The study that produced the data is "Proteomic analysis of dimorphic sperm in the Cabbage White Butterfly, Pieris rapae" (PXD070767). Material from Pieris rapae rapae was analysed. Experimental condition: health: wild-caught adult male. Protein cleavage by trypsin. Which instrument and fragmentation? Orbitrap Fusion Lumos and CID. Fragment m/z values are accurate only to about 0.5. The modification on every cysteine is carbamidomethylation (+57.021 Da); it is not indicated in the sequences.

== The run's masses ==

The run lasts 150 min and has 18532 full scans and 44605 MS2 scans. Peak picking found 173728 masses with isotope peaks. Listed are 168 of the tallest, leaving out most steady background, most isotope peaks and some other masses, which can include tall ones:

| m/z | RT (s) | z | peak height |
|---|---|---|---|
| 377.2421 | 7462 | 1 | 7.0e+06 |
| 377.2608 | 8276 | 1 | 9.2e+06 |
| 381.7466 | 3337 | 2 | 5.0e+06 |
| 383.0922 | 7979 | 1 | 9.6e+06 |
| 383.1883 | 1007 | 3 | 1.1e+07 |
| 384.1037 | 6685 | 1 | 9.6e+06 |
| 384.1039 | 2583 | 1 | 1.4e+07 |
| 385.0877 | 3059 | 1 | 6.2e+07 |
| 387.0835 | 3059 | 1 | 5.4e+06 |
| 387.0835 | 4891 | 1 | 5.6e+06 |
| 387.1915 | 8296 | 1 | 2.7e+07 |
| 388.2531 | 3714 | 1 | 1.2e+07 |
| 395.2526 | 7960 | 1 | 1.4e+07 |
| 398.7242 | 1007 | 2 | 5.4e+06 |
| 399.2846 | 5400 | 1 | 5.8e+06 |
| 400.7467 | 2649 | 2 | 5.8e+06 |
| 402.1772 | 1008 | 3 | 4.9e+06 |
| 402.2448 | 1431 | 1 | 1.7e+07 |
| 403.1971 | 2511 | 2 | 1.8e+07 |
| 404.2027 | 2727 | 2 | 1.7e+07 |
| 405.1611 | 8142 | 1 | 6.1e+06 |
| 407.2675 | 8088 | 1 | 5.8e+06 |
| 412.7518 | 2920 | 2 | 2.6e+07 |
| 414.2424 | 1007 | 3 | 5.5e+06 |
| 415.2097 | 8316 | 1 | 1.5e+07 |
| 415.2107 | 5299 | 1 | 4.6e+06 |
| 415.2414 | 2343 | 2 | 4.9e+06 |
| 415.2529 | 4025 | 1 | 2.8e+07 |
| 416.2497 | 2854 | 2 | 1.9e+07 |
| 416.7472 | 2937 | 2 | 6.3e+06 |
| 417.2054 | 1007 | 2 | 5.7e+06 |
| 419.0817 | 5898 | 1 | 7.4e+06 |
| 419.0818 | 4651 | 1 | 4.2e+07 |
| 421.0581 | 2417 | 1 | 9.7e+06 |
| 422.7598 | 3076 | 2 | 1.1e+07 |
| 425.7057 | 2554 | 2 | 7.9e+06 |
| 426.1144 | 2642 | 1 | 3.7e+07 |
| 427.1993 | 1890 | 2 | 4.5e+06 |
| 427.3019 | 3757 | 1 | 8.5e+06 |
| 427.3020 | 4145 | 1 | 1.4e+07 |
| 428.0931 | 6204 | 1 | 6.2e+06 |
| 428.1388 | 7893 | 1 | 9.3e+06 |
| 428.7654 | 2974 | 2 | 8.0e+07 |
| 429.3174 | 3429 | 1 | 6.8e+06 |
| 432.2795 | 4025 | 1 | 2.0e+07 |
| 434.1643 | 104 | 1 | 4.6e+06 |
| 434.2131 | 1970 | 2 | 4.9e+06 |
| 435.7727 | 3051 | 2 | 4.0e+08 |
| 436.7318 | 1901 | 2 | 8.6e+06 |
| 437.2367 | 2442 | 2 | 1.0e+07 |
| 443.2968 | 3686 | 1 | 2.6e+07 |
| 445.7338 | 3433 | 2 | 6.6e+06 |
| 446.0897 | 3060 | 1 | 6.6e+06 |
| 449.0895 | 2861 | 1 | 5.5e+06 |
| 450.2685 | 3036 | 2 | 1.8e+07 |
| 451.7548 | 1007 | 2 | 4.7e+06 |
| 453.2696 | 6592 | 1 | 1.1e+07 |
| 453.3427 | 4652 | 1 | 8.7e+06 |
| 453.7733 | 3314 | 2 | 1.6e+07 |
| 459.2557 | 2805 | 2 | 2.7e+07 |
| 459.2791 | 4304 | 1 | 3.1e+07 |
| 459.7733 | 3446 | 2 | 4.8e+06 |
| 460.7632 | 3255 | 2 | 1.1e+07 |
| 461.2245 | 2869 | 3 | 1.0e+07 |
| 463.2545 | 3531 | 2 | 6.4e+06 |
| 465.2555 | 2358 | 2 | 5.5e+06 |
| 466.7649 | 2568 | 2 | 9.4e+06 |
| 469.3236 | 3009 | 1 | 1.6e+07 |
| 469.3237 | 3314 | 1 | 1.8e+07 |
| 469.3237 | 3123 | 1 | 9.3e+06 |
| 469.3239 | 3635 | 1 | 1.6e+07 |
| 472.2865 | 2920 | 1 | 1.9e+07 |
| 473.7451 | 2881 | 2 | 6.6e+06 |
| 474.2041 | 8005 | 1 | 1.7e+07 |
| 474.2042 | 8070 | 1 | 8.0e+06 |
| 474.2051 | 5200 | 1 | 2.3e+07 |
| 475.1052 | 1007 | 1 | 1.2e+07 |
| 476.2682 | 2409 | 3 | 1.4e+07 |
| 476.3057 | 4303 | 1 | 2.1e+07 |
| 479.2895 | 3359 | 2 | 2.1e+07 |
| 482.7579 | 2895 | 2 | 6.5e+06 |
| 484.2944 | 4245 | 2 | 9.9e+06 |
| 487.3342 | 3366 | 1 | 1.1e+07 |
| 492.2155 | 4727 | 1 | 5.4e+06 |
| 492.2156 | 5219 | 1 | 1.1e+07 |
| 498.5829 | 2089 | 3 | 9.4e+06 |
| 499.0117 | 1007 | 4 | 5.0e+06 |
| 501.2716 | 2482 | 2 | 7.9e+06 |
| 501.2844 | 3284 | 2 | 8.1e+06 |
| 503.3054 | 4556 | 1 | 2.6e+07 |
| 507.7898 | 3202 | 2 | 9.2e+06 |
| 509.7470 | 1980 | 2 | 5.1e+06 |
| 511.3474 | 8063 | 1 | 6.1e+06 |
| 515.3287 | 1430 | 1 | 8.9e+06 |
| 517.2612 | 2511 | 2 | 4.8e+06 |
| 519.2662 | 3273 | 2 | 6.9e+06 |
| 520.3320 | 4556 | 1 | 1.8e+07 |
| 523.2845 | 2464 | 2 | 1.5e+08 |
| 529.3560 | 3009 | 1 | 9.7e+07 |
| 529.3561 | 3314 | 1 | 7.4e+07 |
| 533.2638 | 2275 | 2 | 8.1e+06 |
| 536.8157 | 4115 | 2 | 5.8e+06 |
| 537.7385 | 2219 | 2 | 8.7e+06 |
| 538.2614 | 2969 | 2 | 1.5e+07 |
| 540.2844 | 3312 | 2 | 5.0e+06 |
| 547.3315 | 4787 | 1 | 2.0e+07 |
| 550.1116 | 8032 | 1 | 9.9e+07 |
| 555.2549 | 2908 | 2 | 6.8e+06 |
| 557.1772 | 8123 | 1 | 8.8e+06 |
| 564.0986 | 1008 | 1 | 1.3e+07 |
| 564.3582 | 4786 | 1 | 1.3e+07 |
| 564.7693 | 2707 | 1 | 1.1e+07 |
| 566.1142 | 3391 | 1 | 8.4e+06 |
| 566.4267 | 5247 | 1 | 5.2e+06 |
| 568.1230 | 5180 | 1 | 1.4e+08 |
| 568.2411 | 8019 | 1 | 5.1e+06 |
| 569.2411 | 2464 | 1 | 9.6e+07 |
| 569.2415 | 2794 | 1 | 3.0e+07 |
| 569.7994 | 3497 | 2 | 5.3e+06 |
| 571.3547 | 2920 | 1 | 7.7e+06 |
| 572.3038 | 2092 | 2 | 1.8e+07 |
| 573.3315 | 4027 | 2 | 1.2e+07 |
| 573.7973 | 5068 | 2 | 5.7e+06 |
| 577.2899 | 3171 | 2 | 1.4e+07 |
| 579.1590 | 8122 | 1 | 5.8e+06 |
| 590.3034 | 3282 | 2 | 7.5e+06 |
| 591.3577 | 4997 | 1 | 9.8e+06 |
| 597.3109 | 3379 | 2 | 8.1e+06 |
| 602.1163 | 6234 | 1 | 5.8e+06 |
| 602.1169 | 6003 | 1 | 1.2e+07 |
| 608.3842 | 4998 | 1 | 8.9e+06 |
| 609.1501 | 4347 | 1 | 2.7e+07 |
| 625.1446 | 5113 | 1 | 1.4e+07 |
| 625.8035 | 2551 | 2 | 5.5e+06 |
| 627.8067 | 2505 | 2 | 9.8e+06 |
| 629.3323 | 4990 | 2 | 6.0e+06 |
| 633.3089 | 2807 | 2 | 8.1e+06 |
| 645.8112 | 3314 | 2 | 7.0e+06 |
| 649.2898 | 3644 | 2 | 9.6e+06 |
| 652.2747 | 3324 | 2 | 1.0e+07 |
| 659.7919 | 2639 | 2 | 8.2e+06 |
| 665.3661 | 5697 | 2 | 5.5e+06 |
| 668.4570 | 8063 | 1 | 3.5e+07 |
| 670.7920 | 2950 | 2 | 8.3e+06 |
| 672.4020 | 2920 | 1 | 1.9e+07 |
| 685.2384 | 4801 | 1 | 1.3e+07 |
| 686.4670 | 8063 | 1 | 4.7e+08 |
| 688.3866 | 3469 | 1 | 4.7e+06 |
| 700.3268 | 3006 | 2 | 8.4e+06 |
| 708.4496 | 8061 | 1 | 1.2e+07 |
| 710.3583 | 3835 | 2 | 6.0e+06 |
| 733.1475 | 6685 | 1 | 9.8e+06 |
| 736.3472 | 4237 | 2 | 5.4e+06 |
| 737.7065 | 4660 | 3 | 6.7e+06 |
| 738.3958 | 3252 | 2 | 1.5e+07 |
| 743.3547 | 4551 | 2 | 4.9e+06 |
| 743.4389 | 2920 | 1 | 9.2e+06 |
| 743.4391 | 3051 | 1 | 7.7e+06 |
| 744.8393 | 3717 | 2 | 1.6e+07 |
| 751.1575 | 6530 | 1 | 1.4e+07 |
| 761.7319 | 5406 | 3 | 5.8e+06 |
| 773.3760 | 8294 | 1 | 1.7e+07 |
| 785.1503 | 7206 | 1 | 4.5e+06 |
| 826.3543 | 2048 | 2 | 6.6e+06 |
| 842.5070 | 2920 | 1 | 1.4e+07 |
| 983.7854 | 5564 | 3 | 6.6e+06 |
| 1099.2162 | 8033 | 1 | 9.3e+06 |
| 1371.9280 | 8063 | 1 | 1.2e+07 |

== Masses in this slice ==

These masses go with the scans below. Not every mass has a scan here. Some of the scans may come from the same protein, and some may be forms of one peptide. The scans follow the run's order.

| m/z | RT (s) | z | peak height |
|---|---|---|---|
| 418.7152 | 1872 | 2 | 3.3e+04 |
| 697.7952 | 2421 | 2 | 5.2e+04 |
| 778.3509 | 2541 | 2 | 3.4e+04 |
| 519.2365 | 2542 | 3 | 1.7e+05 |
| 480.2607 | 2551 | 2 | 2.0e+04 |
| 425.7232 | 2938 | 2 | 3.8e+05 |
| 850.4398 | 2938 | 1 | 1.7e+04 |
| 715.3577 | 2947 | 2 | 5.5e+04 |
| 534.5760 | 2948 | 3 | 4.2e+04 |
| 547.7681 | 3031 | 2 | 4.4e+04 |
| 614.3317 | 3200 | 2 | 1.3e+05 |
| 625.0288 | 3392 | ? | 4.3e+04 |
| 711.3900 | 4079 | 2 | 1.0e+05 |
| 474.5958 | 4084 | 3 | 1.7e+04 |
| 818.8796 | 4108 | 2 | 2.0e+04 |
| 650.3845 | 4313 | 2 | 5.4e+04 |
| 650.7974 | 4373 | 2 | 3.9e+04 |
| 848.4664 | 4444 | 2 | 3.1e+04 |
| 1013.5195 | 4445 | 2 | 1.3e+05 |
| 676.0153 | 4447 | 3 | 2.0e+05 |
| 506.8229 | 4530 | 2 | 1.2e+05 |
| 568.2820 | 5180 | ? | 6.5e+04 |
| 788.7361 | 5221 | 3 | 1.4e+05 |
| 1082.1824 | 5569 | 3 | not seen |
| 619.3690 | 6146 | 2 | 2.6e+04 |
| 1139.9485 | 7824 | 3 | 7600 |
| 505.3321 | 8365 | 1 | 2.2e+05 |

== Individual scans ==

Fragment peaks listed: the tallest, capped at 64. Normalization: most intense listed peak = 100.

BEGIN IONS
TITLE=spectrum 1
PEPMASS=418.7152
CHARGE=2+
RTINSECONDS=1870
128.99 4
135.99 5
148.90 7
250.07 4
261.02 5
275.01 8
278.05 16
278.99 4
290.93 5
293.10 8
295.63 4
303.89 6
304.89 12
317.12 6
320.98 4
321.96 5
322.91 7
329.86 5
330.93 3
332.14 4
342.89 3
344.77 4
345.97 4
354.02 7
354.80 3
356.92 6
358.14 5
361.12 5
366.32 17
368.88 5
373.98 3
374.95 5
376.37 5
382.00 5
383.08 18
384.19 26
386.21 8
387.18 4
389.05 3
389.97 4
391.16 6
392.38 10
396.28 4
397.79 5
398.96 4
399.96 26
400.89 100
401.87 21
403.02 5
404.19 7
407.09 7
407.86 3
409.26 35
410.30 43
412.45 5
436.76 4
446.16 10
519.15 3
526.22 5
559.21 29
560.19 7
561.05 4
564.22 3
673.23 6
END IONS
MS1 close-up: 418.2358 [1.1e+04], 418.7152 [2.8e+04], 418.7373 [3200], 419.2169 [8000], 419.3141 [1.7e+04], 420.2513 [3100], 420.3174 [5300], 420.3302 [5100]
Top candidate: YNLNANK, probability 70%
Protein: DM10 domain-containing protein (PMACD_LOCUS9828, A0A821U4K9, Pieris macdunnoughi), if the peptide is right
Fragment matches: [(332.14, "y3"), (446.16, "y4"), (559.21, "y5"), (278.05, "b2"), (391.16, "b3"), (128.99, "y1-H2O"), (250.07, "a2"), (409.26, "prec-H2O^2+"), (560.19, "y5 isotope")]

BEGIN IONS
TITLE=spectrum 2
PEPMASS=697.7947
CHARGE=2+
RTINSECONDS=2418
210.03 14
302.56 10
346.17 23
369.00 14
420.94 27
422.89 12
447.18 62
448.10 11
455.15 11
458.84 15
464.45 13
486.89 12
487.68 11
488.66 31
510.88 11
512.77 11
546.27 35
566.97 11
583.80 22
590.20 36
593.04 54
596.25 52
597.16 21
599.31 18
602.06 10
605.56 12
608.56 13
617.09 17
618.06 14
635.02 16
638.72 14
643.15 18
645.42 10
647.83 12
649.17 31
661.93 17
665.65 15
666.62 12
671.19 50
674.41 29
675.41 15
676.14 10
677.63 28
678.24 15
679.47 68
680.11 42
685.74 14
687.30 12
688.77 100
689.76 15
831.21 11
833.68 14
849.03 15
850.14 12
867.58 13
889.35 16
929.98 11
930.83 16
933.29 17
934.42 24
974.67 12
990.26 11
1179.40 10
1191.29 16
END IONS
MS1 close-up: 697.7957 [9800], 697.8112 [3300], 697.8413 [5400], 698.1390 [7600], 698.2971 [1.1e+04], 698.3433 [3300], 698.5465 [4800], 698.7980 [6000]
Top candidate: CDETEDVVTGNR, probability 99%
Protein: Complex I-49kD (PMACD_LOCUS1090, A0A821LVY2, Pieris macdunnoughi)
Fragment matches: [(346.17, "y3"), (447.18, "y4"), (546.27, "y5"), (645.42, "y6"), (889.35, "y8"), (990.26, "y9"), (635.02, "b5"), (617.09, "b5-H2O"), (831.21, "b7-H2O"), (688.77, "prec-H2O^2+"), (448.10, "y4 isotope")]

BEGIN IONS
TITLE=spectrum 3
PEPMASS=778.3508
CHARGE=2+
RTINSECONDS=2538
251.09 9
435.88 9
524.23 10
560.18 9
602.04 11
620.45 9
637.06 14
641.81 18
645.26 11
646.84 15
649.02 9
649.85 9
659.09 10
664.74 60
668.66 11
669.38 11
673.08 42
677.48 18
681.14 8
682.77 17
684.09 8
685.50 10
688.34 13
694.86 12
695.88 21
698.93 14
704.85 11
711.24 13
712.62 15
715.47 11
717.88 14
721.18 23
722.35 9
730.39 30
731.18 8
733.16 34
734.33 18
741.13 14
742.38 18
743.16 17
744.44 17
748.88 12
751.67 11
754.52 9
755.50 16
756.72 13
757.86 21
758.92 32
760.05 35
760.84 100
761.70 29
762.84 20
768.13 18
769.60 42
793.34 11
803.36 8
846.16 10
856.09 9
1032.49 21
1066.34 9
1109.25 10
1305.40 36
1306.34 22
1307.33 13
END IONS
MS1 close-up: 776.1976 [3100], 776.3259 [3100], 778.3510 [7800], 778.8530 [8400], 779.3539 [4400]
Top candidate: HLGTDGGDDELEAAR, probability 90%
Protein: c-Myc-binding protein (PIBRA_LOCUS10283, A0A9P0TSI7, Pieris brassicae)
Fragment matches: [(688.34, "y6"), (803.36, "y7"), (1032.49, "y10"), (1305.40, "y13"), (251.09, "b2"), (524.23, "b5"), (620.45, "b12^2+ or b7-H2O"), (769.60, "prec-H2O^2+"), (1306.34, "y13 isotope")]

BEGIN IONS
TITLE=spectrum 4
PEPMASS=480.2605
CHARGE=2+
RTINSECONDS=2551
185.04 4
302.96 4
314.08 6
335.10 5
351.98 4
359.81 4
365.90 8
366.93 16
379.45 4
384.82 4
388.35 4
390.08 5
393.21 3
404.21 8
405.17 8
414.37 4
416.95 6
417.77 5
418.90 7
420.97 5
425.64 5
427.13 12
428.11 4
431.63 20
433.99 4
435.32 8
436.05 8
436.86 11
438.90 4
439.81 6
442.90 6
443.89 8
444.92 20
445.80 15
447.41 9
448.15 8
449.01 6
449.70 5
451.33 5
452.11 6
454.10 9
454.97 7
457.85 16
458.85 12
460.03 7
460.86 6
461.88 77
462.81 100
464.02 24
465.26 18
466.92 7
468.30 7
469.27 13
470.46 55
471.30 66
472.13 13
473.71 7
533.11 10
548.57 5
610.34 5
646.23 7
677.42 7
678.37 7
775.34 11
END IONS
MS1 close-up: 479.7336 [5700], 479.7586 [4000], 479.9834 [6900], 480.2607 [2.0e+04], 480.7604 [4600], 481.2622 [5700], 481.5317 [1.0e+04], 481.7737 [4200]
Top candidate: LAELETAGR, probability 90%
Protein: Myosin heavy chain, non-muscle (PIBRA_LOCUS2509, A0A9P0T8W9, Pieris brassicae)
Fragment matches: [(302.96, "y3"), (404.21, "y4"), (533.11, "y5"), (646.23, "y6"), (775.34, "y7"), (185.04, "b2"), (314.08, "b3"), (427.13, "b4"), (471.30, "prec-H2O^2+"), (428.11, "b4 isotope")]

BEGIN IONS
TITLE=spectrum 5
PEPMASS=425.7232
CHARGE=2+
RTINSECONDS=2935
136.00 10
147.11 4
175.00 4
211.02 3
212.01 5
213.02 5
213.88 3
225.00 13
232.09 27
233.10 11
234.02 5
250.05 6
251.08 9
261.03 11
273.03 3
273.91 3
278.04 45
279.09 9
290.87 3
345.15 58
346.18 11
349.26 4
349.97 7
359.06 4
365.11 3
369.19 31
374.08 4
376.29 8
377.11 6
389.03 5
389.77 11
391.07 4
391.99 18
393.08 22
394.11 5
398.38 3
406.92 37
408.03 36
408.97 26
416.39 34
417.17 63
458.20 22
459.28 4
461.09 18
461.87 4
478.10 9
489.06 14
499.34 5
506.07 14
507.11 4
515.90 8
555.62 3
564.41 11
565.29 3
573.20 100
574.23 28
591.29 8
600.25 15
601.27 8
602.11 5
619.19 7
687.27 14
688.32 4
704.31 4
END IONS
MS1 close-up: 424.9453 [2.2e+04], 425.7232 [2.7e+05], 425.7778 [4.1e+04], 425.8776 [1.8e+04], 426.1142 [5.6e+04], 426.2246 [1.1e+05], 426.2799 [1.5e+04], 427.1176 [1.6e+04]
Top candidate: YNDILGR, probability 99%
Protein: Casein kinase II subunit alpha (PIBRA_LOCUS7686, A0A9P0XDU3, Pieris brassicae)
Fragment matches: [(175.00, "y1"), (232.09, "y2"), (345.15, "y3"), (458.20, "y4"), (573.20, "y5"), (687.27, "y6"), (278.04, "b2"), (393.08, "b3"), (506.07, "b4"), (619.19, "b5"), (261.03, "b2-NH3"), (489.06, "b4-NH3"), (250.05, "a2"), (365.11, "a3"), (478.10, "a4"), (416.39, "prec-H2O^2+"), (394.11, "b3 isotope"), (459.28, "y4 isotope"), (507.11, "b4 isotope"), (574.23, "y5 isotope"), (688.32, "y6 isotope")]

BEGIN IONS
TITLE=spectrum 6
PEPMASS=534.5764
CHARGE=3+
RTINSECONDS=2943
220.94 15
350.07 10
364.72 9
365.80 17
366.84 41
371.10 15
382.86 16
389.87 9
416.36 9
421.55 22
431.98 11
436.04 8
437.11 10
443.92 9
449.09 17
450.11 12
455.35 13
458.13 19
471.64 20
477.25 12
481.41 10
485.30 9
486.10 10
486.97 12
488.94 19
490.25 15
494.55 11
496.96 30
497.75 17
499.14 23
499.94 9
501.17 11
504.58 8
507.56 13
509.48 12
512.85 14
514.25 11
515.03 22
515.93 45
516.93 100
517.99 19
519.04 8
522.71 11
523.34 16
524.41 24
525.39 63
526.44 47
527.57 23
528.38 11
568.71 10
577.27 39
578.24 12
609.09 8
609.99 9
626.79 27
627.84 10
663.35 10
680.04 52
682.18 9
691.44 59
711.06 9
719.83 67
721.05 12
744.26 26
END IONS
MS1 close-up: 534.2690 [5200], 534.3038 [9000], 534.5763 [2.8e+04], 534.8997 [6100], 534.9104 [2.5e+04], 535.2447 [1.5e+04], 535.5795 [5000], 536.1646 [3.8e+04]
Top candidate: YGEVCPANWHPGSK, probability 99%
Protein: thioredoxin-dependent peroxiredoxin (PIBRA_LOCUS486, A0A9P0SL20, Pieris brassicae)
Fragment matches: [(525.39, "y5"), (577.27, "y10^2+"), (626.79, "y11^2+"), (691.44, "y12^2+"), (719.83, "y13^2+"), (220.94, "b2"), (350.07, "b3"), (609.09, "b5"), (449.09, "b4 or y8^2+")]

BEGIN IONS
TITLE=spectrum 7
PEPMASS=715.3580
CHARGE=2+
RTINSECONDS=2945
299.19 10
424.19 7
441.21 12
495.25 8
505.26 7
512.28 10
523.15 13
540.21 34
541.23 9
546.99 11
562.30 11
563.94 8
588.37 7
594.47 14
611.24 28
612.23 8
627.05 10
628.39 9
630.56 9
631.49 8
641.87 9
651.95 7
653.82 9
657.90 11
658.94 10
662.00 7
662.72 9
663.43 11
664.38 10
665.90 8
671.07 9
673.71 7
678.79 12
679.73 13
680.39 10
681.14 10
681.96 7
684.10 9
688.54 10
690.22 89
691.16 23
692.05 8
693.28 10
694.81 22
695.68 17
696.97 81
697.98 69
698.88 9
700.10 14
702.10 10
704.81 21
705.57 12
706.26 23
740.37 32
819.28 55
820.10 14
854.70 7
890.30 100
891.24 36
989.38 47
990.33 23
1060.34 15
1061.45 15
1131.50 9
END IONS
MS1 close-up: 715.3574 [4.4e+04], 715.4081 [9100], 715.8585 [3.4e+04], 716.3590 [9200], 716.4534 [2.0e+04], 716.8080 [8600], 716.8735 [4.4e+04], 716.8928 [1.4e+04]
Top candidate: IGQAAVAEPSAMER, probability 99%
Protein: DM10 domain-containing protein (PMACD_LOCUS9828, A0A821U4K9, Pieris macdunnoughi)
Fragment matches: [(690.22, "y6"), (819.28, "y7"), (890.30, "y8"), (989.38, "y9"), (495.25, "y9^2+"), (1060.34, "y10"), (1131.50, "y11"), (299.19, "b3"), (441.21, "b5"), (540.21, "b6"), (611.24, "b7"), (740.37, "b8"), (424.19, "b5-NH3"), (523.15, "b6-NH3"), (512.28, "a6"), (706.26, "prec-H2O^2+"), (541.23, "b6 isotope"), (612.23, "b7 isotope"), (691.16, "y6 isotope"), (820.10, "y7 isotope"), (891.24, "y8 isotope"), (990.33, "y9 isotope")]

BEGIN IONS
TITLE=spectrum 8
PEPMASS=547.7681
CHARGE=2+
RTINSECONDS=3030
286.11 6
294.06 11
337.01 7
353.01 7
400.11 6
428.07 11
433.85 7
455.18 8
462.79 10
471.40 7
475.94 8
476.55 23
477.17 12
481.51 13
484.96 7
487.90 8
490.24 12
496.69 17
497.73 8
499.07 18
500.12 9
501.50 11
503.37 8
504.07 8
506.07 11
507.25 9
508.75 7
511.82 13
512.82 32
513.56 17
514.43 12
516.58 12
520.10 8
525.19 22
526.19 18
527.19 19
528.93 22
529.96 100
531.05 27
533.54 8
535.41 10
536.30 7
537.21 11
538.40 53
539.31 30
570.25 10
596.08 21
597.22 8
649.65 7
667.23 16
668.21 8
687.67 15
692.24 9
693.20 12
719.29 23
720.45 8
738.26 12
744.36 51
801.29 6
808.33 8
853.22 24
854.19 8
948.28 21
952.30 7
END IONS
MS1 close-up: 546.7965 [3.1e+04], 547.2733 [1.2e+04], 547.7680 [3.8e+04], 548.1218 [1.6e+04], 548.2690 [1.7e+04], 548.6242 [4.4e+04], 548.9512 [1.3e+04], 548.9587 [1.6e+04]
Top candidate: AAVDAAACAFK, probability 99%
Protein: C2 domain-containing protein (PIBRA_LOCUS10029, A0A9P0XD33, Pieris brassicae)
Fragment matches: [(294.06, "y2"), (525.19, "y4"), (596.08, "y5"), (667.23, "y6"), (738.26, "y7"), (853.22, "y8"), (952.30, "y9"), (428.07, "b5"), (499.07, "b6"), (570.25, "b7"), (801.29, "b9"), (948.28, "b10"), (400.11, "a5"), (538.40, "prec-H2O^2+"), (597.22, "y5 isotope"), (668.21, "y6 isotope"), (854.19, "y8 isotope")]

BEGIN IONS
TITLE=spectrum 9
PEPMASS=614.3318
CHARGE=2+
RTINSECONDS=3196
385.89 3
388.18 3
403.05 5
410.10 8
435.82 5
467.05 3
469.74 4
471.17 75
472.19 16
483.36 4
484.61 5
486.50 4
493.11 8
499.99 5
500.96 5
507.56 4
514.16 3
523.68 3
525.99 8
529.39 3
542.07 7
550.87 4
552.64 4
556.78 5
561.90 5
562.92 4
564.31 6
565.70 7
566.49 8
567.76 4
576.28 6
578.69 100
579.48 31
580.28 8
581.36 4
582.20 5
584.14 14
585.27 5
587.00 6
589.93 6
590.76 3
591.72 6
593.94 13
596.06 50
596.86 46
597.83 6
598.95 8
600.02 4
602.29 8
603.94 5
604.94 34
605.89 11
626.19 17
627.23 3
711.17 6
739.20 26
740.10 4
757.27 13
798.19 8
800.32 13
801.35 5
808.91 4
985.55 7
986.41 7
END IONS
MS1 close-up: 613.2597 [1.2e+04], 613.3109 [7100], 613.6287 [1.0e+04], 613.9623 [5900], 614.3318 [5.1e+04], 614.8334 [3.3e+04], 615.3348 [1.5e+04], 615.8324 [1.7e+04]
Top candidate: EIGQTDIPINK, probability 98%
Protein: Phosphoglycerate mutase (PIBRA_LOCUS4988, A0A9P0XAY9, Pieris brassicae)
Fragment matches: [(471.17, "y4"), (584.14, "y5"), (800.32, "y7"), (493.11, "y9^2+"), (757.27, "b7"), (410.10, "b4-H2O"), (626.19, "b6-H2O"), (739.20, "b7-H2O"), (604.94, "prec-H2O^2+"), (472.19, "y4 isotope"), (585.27, "y5 isotope"), (740.10, "b7-H2O isotope"), (801.35, "y7 isotope")]

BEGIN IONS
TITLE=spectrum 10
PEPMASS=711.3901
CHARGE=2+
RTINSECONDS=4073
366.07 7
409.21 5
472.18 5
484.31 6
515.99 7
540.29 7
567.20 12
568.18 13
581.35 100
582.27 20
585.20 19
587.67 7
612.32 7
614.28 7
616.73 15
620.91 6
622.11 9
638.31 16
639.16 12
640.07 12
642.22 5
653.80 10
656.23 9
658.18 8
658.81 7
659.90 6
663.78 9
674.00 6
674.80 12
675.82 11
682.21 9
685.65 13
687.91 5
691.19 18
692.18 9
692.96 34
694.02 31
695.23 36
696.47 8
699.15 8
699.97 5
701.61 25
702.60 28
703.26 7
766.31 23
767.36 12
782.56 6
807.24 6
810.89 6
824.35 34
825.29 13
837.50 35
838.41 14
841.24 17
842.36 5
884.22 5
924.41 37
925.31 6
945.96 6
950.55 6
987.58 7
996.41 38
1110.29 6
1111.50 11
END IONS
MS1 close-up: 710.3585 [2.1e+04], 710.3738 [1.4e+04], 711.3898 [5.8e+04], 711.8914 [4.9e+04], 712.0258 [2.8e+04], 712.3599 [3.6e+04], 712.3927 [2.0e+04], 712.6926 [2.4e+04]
Top candidate: ELDNLAANPPLVR, probability 99%
Protein: Uncharacterized protein (PIBRA_LOCUS13168, A0A9P0TWK3, Pieris brassicae)
Fragment matches: [(484.31, "y4"), (581.35, "y5"), (695.23, "y6"), (766.31, "y7"), (837.50, "y8"), (950.55, "y9"), (472.18, "b4"), (585.20, "b5"), (656.23, "b6"), (841.24, "b8"), (567.20, "b5-H2O"), (568.18, "b5-NH3"), (638.31, "b6-H2O"), (824.35, "b8-NH3"), (702.60, "prec-H2O^2+"), (582.27, "y5 isotope"), (767.36, "y7 isotope"), (825.29, "b8-NH3 isotope"), (838.41, "y8 isotope"), (842.36, "b8 isotope")]

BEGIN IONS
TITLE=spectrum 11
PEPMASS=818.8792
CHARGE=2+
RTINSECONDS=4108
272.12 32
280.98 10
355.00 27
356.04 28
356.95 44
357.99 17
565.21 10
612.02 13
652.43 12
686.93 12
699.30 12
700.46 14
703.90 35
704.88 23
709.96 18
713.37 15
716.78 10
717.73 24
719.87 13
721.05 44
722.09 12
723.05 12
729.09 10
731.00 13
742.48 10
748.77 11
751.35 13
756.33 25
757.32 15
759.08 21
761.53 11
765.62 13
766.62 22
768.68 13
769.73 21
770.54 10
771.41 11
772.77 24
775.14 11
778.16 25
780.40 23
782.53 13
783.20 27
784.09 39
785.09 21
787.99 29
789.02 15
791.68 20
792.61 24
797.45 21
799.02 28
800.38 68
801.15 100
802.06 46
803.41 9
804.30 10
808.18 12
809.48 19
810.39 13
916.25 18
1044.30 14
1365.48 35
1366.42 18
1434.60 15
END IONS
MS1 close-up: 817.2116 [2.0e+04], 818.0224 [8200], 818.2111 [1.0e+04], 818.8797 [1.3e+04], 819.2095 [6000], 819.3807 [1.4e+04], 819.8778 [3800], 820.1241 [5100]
Top candidate: FAINFQCGPNTDPR, probability 90%
Protein: Galectin (PIBRA_LOCUS10507, A0A9P0TSJ3, Pieris brassicae)
Fragment matches: [(272.12, "y2"), (699.30, "y6"), (756.33, "y7"), (916.25, "y8"), (1044.30, "y9"), (709.96, "y12^2+"), (721.05, "b6"), (1365.48, "b12"), (565.21, "a5"), (722.09, "b6 isotope"), (757.32, "y7 isotope"), (1366.42, "b12 isotope")]

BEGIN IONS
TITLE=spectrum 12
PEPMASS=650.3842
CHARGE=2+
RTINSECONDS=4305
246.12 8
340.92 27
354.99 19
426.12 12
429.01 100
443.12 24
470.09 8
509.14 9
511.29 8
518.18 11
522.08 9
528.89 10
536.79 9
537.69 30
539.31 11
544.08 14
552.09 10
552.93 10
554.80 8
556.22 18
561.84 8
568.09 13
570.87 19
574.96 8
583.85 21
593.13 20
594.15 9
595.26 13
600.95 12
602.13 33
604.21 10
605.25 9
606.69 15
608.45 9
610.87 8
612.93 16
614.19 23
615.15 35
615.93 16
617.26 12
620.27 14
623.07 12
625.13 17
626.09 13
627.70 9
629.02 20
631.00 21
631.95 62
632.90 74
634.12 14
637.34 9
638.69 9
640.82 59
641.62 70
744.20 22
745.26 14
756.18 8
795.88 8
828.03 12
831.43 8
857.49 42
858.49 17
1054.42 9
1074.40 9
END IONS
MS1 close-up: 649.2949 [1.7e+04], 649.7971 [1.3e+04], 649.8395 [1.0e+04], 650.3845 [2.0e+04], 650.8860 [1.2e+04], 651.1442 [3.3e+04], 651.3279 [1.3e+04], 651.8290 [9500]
Top candidate: GGTNIISLQAVVK, probability 90%
Protein: Casein kinase II subunit alpha (PIBRA_LOCUS7686, A0A9P0XDU3, Pieris brassicae)
Fragment matches: [(246.12, "y2"), (544.08, "y5"), (744.20, "y7"), (857.49, "y8"), (429.01, "y8^2+"), (443.12, "b5"), (556.22, "b6"), (756.18, "b8"), (1054.42, "b11"), (426.12, "b5-NH3"), (641.62, "prec-H2O^2+"), (745.26, "y7 isotope"), (858.49, "y8 isotope")]

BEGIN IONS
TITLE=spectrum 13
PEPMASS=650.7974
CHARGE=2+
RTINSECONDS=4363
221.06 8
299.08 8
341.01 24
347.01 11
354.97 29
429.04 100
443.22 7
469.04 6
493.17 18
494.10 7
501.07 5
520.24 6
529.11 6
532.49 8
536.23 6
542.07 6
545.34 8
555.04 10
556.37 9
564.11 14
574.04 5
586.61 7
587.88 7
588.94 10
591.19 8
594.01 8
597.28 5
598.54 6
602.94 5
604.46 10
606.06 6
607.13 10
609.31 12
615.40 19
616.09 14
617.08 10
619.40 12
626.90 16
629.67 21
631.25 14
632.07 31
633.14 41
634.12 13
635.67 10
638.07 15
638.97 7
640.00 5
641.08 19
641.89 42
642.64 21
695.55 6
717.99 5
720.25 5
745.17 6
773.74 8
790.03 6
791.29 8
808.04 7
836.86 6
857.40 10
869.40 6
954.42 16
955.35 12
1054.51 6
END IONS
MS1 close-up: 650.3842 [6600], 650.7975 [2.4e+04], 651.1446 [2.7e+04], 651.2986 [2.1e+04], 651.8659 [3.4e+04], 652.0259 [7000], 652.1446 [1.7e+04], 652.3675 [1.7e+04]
Top candidate: WCYNLAGFNR, probability 90%
Protein: Cytochrome b-c1 complex subunit 7 (PMACD_LOCUS5367, A0A821QWE1, Pieris macdunnoughi)
Fragment matches: [(493.17, "y4"), (564.11, "y5"), (954.42, "y8"), (347.01, "b2"), (606.06, "b4-H2O"), (607.13, "b4-NH3"), (720.25, "b5-NH3"), (641.89, "prec-H2O^2+"), (494.10, "y4 isotope")]

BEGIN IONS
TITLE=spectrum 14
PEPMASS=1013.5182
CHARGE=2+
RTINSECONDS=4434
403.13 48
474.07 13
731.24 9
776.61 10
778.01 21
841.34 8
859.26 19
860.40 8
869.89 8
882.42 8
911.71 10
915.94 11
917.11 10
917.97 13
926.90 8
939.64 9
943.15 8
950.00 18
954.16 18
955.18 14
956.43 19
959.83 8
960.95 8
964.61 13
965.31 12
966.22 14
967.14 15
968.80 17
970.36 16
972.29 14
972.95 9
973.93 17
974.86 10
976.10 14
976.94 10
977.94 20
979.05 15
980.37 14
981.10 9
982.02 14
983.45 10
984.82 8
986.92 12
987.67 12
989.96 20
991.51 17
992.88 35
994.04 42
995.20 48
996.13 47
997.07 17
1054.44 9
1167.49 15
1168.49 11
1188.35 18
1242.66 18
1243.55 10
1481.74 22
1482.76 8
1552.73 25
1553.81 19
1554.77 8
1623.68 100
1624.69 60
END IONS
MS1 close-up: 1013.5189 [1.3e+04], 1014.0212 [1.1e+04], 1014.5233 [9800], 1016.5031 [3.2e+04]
Top candidate: IAELEAENALLKGEAAPTEG, probability 90%
Protein: c-Myc-binding protein (PIBRA_LOCUS10283, A0A9P0TSI7, Pieris brassicae)
Fragment matches: [(403.13, "y4"), (474.07, "y5"), (731.24, "y8"), (859.26, "y9"), (972.29, "y10"), (1054.44, "b10"), (1167.49, "b11"), (1481.74, "b14"), (1552.73, "b15"), (1623.68, "b16"), (976.10, "b19^2+"), (841.34, "y9-H2O"), (860.40, "y9 isotope"), (1168.49, "b11 isotope"), (1482.76, "b14 isotope"), (1553.81, "b15 isotope"), (1624.69, "b16 isotope")]

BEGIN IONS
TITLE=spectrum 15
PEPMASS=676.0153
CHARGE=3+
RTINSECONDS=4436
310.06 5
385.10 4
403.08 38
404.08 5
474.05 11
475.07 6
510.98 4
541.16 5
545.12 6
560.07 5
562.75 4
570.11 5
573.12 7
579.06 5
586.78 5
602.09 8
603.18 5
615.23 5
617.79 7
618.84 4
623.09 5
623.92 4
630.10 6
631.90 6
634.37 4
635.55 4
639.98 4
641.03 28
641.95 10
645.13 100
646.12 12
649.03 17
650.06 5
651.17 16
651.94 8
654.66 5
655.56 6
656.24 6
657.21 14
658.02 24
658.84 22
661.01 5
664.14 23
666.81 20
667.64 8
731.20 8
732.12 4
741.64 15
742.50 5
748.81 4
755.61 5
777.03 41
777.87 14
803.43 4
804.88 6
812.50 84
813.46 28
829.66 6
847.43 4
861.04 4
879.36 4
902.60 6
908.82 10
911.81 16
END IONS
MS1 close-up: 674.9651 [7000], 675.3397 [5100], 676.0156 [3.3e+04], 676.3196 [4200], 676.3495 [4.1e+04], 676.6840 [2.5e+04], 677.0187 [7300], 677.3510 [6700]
The same neutral mass as scan 14, in a different charge state and at about the same time. The peaks in common include scan 14's y4, y5 and y8.
Top candidate: IAELEAENALLKGEAAPTEG, probability 90%
Protein: c-Myc-binding protein (PIBRA_LOCUS10283, A0A9P0TSI7, Pieris brassicae)
Fragment matches: [(403.08, "y4"), (474.05, "y5"), (545.12, "y6"), (731.20, "y8"), (741.64, "b14^2+"), (777.03, "b15^2+"), (812.50, "b16^2+"), (911.81, "b18^2+"), (385.10, "y4-H2O"), (656.24, "y7-H2O"), (404.08, "y4 isotope"), (732.12, "y8 isotope")]

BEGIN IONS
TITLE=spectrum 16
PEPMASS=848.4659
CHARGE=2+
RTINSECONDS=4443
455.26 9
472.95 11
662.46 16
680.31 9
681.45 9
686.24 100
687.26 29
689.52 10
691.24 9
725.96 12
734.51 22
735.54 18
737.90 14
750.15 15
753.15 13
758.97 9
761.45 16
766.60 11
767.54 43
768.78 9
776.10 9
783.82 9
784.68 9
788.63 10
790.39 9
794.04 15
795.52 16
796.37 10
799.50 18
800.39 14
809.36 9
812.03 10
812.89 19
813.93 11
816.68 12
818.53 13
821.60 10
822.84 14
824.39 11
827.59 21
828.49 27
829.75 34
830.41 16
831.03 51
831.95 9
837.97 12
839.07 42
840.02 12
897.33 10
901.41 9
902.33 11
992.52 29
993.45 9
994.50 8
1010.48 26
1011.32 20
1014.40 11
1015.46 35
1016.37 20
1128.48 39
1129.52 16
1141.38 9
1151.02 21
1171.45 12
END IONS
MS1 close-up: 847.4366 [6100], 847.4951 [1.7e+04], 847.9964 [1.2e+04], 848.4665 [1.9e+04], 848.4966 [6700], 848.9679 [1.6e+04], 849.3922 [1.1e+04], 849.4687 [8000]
Top candidate: IINQVLDTIPEGEVR, probability 90%
Protein: Complex I-49kD (PMACD_LOCUS1090, A0A821LVY2, Pieris macdunnoughi)
Fragment matches: [(686.24, "y6"), (1015.46, "y9"), (1128.48, "y10"), (681.45, "b6"), (897.33, "b8"), (1010.48, "b9"), (992.52, "b9-H2O"), (839.07, "prec-H2O^2+"), (687.26, "y6 isotope"), (1011.32, "b9 isotope"), (1016.37, "y9 isotope"), (1129.52, "y10 isotope")]

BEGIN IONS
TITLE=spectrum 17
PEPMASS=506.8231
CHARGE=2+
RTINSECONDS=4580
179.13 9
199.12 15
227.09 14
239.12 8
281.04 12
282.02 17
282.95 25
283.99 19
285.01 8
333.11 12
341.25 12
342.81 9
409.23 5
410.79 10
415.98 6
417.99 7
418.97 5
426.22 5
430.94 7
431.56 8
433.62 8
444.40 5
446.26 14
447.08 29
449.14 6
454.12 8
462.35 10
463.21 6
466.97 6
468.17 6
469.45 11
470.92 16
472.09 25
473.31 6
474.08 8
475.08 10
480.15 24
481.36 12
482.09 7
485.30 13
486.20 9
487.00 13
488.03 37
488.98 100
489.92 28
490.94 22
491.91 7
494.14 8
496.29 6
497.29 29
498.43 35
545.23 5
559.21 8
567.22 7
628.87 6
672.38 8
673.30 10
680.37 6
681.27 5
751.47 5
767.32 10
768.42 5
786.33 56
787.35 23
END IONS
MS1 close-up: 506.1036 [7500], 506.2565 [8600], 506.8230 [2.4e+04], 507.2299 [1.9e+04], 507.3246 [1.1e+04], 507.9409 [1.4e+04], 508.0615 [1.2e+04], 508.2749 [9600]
Top candidate: LINLLIADK, probability 99%
Protein: Spaetzle domain-containing protein (A0A220K8Q5, Pieris rapae)
Fragment matches: [(333.11, "y3"), (446.26, "y4"), (559.21, "y5"), (672.38, "y6"), (786.33, "y7"), (227.09, "b2"), (341.25, "b3"), (454.12, "b4"), (567.22, "b5"), (680.37, "b6"), (751.47, "b7"), (199.12, "a2"), (426.22, "a4"), (787.35, "y7 isotope")]

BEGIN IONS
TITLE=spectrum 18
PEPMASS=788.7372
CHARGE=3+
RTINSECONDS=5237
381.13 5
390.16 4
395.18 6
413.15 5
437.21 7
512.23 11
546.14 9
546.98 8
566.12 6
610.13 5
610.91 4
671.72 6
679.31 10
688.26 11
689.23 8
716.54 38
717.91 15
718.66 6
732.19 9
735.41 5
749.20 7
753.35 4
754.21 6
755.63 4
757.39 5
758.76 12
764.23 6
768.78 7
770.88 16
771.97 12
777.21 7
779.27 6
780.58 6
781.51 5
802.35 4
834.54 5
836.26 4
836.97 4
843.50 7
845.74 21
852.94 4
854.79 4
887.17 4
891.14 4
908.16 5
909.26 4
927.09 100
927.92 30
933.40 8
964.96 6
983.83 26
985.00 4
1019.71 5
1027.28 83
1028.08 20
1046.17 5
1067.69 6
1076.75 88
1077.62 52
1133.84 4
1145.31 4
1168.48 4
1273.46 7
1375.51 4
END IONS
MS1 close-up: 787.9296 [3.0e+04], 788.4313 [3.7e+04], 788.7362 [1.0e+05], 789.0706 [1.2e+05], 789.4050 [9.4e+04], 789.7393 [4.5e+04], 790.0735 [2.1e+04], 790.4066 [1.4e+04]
Top candidate: VLVSLYEEPDKPEDALEYVR, probability 99%
Protein: c-Myc-binding protein (PIBRA_LOCUS10283, A0A9P0TSI7, Pieris brassicae)
Fragment matches: [(437.21, "y3"), (566.12, "y4"), (679.31, "y5"), (546.14, "y9^2+"), (716.54, "y12^2+"), (845.74, "y14^2+"), (927.09, "y15^2+"), (983.83, "y16^2+"), (1027.28, "y17^2+"), (1076.75, "y18^2+"), (717.91, "y18^3+"), (512.23, "b5"), (933.40, "b8"), (1273.46, "b11"), (843.50, "b15^2+"), (1046.17, "b18^2+"), (732.19, "y6-H2O"), (381.13, "b4-H2O")]

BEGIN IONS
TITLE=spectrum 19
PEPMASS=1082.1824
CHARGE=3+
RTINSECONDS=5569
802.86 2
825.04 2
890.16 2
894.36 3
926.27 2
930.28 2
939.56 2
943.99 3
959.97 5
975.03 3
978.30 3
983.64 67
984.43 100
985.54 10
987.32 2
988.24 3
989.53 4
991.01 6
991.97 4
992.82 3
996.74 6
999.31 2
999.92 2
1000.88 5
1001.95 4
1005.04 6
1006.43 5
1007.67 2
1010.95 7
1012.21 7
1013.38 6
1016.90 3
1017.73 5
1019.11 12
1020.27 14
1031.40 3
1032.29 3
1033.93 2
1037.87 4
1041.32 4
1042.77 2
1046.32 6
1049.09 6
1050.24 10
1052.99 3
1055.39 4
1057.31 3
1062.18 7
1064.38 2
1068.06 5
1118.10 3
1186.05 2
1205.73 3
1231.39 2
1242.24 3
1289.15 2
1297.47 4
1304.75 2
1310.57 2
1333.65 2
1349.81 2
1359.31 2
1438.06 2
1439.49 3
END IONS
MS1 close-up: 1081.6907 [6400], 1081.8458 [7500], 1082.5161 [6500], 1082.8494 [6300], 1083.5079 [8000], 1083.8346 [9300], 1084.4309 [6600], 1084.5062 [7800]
Top candidate: not identified

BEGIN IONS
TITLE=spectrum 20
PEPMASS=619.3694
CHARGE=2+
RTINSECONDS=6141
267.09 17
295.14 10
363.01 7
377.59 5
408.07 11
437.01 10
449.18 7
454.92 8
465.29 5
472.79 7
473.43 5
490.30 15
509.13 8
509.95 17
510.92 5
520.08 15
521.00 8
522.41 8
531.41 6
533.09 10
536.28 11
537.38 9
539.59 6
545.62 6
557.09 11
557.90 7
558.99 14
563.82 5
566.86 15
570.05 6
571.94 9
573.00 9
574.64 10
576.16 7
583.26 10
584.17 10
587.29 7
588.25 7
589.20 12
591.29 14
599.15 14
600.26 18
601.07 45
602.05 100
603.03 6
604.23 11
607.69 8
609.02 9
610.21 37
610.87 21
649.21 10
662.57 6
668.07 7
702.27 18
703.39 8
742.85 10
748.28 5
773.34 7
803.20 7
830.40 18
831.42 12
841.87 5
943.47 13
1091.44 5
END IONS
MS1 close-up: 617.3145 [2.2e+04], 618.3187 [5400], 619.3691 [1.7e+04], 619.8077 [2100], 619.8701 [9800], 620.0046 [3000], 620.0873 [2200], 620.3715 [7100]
Top candidate: FFIGAIVPVFK, probability 99%
Protein: DM10 domain-containing protein (PMACD_LOCUS9828, A0A821U4K9, Pieris macdunnoughi)
Fragment matches: [(490.30, "y4"), (589.20, "y5"), (702.27, "y6"), (773.34, "y7"), (830.40, "y8"), (943.47, "y9"), (408.07, "b3"), (465.29, "b4"), (536.28, "b5"), (649.21, "b6"), (748.28, "b7"), (1091.44, "b10"), (267.09, "a2"), (437.01, "a4"), (295.14, "b2 or y5^2+"), (610.21, "prec-H2O^2+"), (703.39, "y6 isotope"), (831.42, "y8 isotope")]

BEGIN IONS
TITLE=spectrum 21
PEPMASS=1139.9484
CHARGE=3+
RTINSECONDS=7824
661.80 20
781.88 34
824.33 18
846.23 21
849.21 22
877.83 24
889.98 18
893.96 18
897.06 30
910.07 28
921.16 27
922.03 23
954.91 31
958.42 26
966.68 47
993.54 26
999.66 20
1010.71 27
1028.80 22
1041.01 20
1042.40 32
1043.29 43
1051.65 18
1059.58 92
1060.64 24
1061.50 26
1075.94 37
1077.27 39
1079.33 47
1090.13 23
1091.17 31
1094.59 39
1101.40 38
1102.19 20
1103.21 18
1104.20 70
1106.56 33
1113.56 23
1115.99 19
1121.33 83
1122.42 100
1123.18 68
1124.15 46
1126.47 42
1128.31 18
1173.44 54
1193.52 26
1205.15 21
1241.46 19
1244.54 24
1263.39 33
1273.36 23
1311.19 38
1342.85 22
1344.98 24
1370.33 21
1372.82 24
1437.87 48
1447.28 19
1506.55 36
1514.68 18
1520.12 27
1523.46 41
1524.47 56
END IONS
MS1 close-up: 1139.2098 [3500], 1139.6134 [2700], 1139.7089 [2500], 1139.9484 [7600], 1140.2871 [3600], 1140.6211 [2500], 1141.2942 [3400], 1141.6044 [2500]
Top candidate: GSGAVPTPQLIIGELEQQLLQANPILEAFGNAK as its M+1 isotope, probability 60%
Protein: Myosin heavy chain, non-muscle (PIBRA_LOCUS2509, A0A9P0T8W9, Pieris brassicae), if the peptide is right
Fragment matches: [(849.21, "y8"), (1059.58, "y10"), (1173.44, "y11"), (1244.54, "y12"), (1372.82, "y13"), (1523.46, "y28^2+"), (781.88, "b16^2+"), (846.23, "b17^2+"), (910.07, "b18^2+"), (966.68, "b19^2+"), (1122.42, "b22^2+"), (993.54, "a11"), (1113.56, "y20^2+ or b22-H2O^2+"), (1060.64, "y10 isotope")]

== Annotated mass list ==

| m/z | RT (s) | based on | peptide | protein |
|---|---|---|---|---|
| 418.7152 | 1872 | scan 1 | YNLNANK (uncertain) | DM10 domain-containing protein (A0A821U4K9), if the peptide is right |
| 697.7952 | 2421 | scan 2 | CDETEDVVTGNR | Complex I-49kD (A0A821LVY2) |
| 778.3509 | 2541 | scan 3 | HLGTDGGDDELEAAR | c-Myc-binding protein (A0A9P0TSI7) |
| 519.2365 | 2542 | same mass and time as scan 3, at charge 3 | HLGTDGGDDELEAAR | c-Myc-binding protein (A0A9P0TSI7) |
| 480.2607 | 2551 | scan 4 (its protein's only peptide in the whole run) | LAELETAGR | Myosin heavy chain, non-muscle (A0A9P0T8W9) (rests on one peptide) |
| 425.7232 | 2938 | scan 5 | YNDILGR | Casein kinase II subunit alpha (A0A9P0XDU3) |
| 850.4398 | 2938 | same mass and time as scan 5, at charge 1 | YNDILGR | Casein kinase II subunit alpha (A0A9P0XDU3) |
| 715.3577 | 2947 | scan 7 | IGQAAVAEPSAMER | DM10 domain-containing protein (A0A821U4K9) |
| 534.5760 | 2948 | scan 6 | YGEVCPANWHPGSK | thioredoxin-dependent peroxiredoxin (A0A9P0SL20) |
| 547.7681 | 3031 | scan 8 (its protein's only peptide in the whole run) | AAVDAAACAFK | C2 domain-containing protein (A0A9P0XD33) (rests on one peptide) |
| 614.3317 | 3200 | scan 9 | EIGQTDIPINK | Phosphoglycerate mutase (A0A9P0XAY9) |
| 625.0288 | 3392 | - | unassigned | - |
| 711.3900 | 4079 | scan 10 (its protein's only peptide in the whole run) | ELDNLAANPPLVR | Uncharacterized protein (A0A9P0TWK3) (rests on one peptide) |
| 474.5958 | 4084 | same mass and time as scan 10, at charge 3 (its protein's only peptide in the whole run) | ELDNLAANPPLVR | Uncharacterized protein (A0A9P0TWK3) (rests on one peptide) |
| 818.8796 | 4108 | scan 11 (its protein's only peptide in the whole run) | FAINFQCGPNTDPR | Galectin (A0A9P0TSJ3) (rests on one peptide) |
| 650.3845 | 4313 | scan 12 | GGTNIISLQAVVK | Casein kinase II subunit alpha (A0A9P0XDU3) |
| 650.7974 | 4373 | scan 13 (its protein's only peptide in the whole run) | WCYNLAGFNR | Cytochrome b-c1 complex subunit 7 (A0A821QWE1) (rests on one peptide) |
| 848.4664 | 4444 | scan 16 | IINQVLDTIPEGEVR | Complex I-49kD (A0A821LVY2) |
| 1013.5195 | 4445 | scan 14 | IAELEAENALLKGEAAPTEG | c-Myc-binding protein (A0A9P0TSI7) |
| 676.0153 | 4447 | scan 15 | IAELEAENALLKGEAAPTEG | c-Myc-binding protein (A0A9P0TSI7) |
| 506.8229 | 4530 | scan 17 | LINLLIADK | Spaetzle domain-containing protein (A0A220K8Q5) |
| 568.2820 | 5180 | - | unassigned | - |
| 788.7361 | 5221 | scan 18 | VLVSLYEEPDKPEDALEYVR | c-Myc-binding protein (A0A9P0TSI7) |
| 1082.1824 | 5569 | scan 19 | unassigned | - |
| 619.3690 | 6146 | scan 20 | FFIGAIVPVFK | DM10 domain-containing protein (A0A821U4K9) |
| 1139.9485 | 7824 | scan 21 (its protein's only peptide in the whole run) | GSGAVPTPQLIIGELEQQLLQANPILEAFGNAK as its M+1 isotope (uncertain) | Myosin heavy chain, non-muscle (A0A9P0T8W9), if the peptide is right (rests on one peptide) |
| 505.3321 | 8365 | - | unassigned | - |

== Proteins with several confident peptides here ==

- Scans 2 and 16: 2 peptides of Complex I-49kD (PMACD_LOCUS1090, A0A821LVY2, Pieris macdunnoughi). These scans cover residues 260-271 and 348-362 of its 468 residues.
- Scans 3, 14, 15 and 18: 3 peptides of c-Myc-binding protein (PIBRA_LOCUS10283, A0A9P0TSI7, Pieris brassicae). These scans cover residues 30-49, 51-65 and 68-87 of its 87 residues.
- Scans 5 and 12: 2 peptides of Casein kinase II subunit alpha (PIBRA_LOCUS7686, A0A9P0XDU3, Pieris brassicae). These scans cover residues 1472-1484 and 1651-1657 of its 1735 residues.
- Scans 7 and 20: 2 peptides of DM10 domain-containing protein (PMACD_LOCUS9828, A0A821U4K9, Pieris macdunnoughi). These scans cover residues 309-319 and 383-396 of its 638 residues. Scan 1 may belong here too.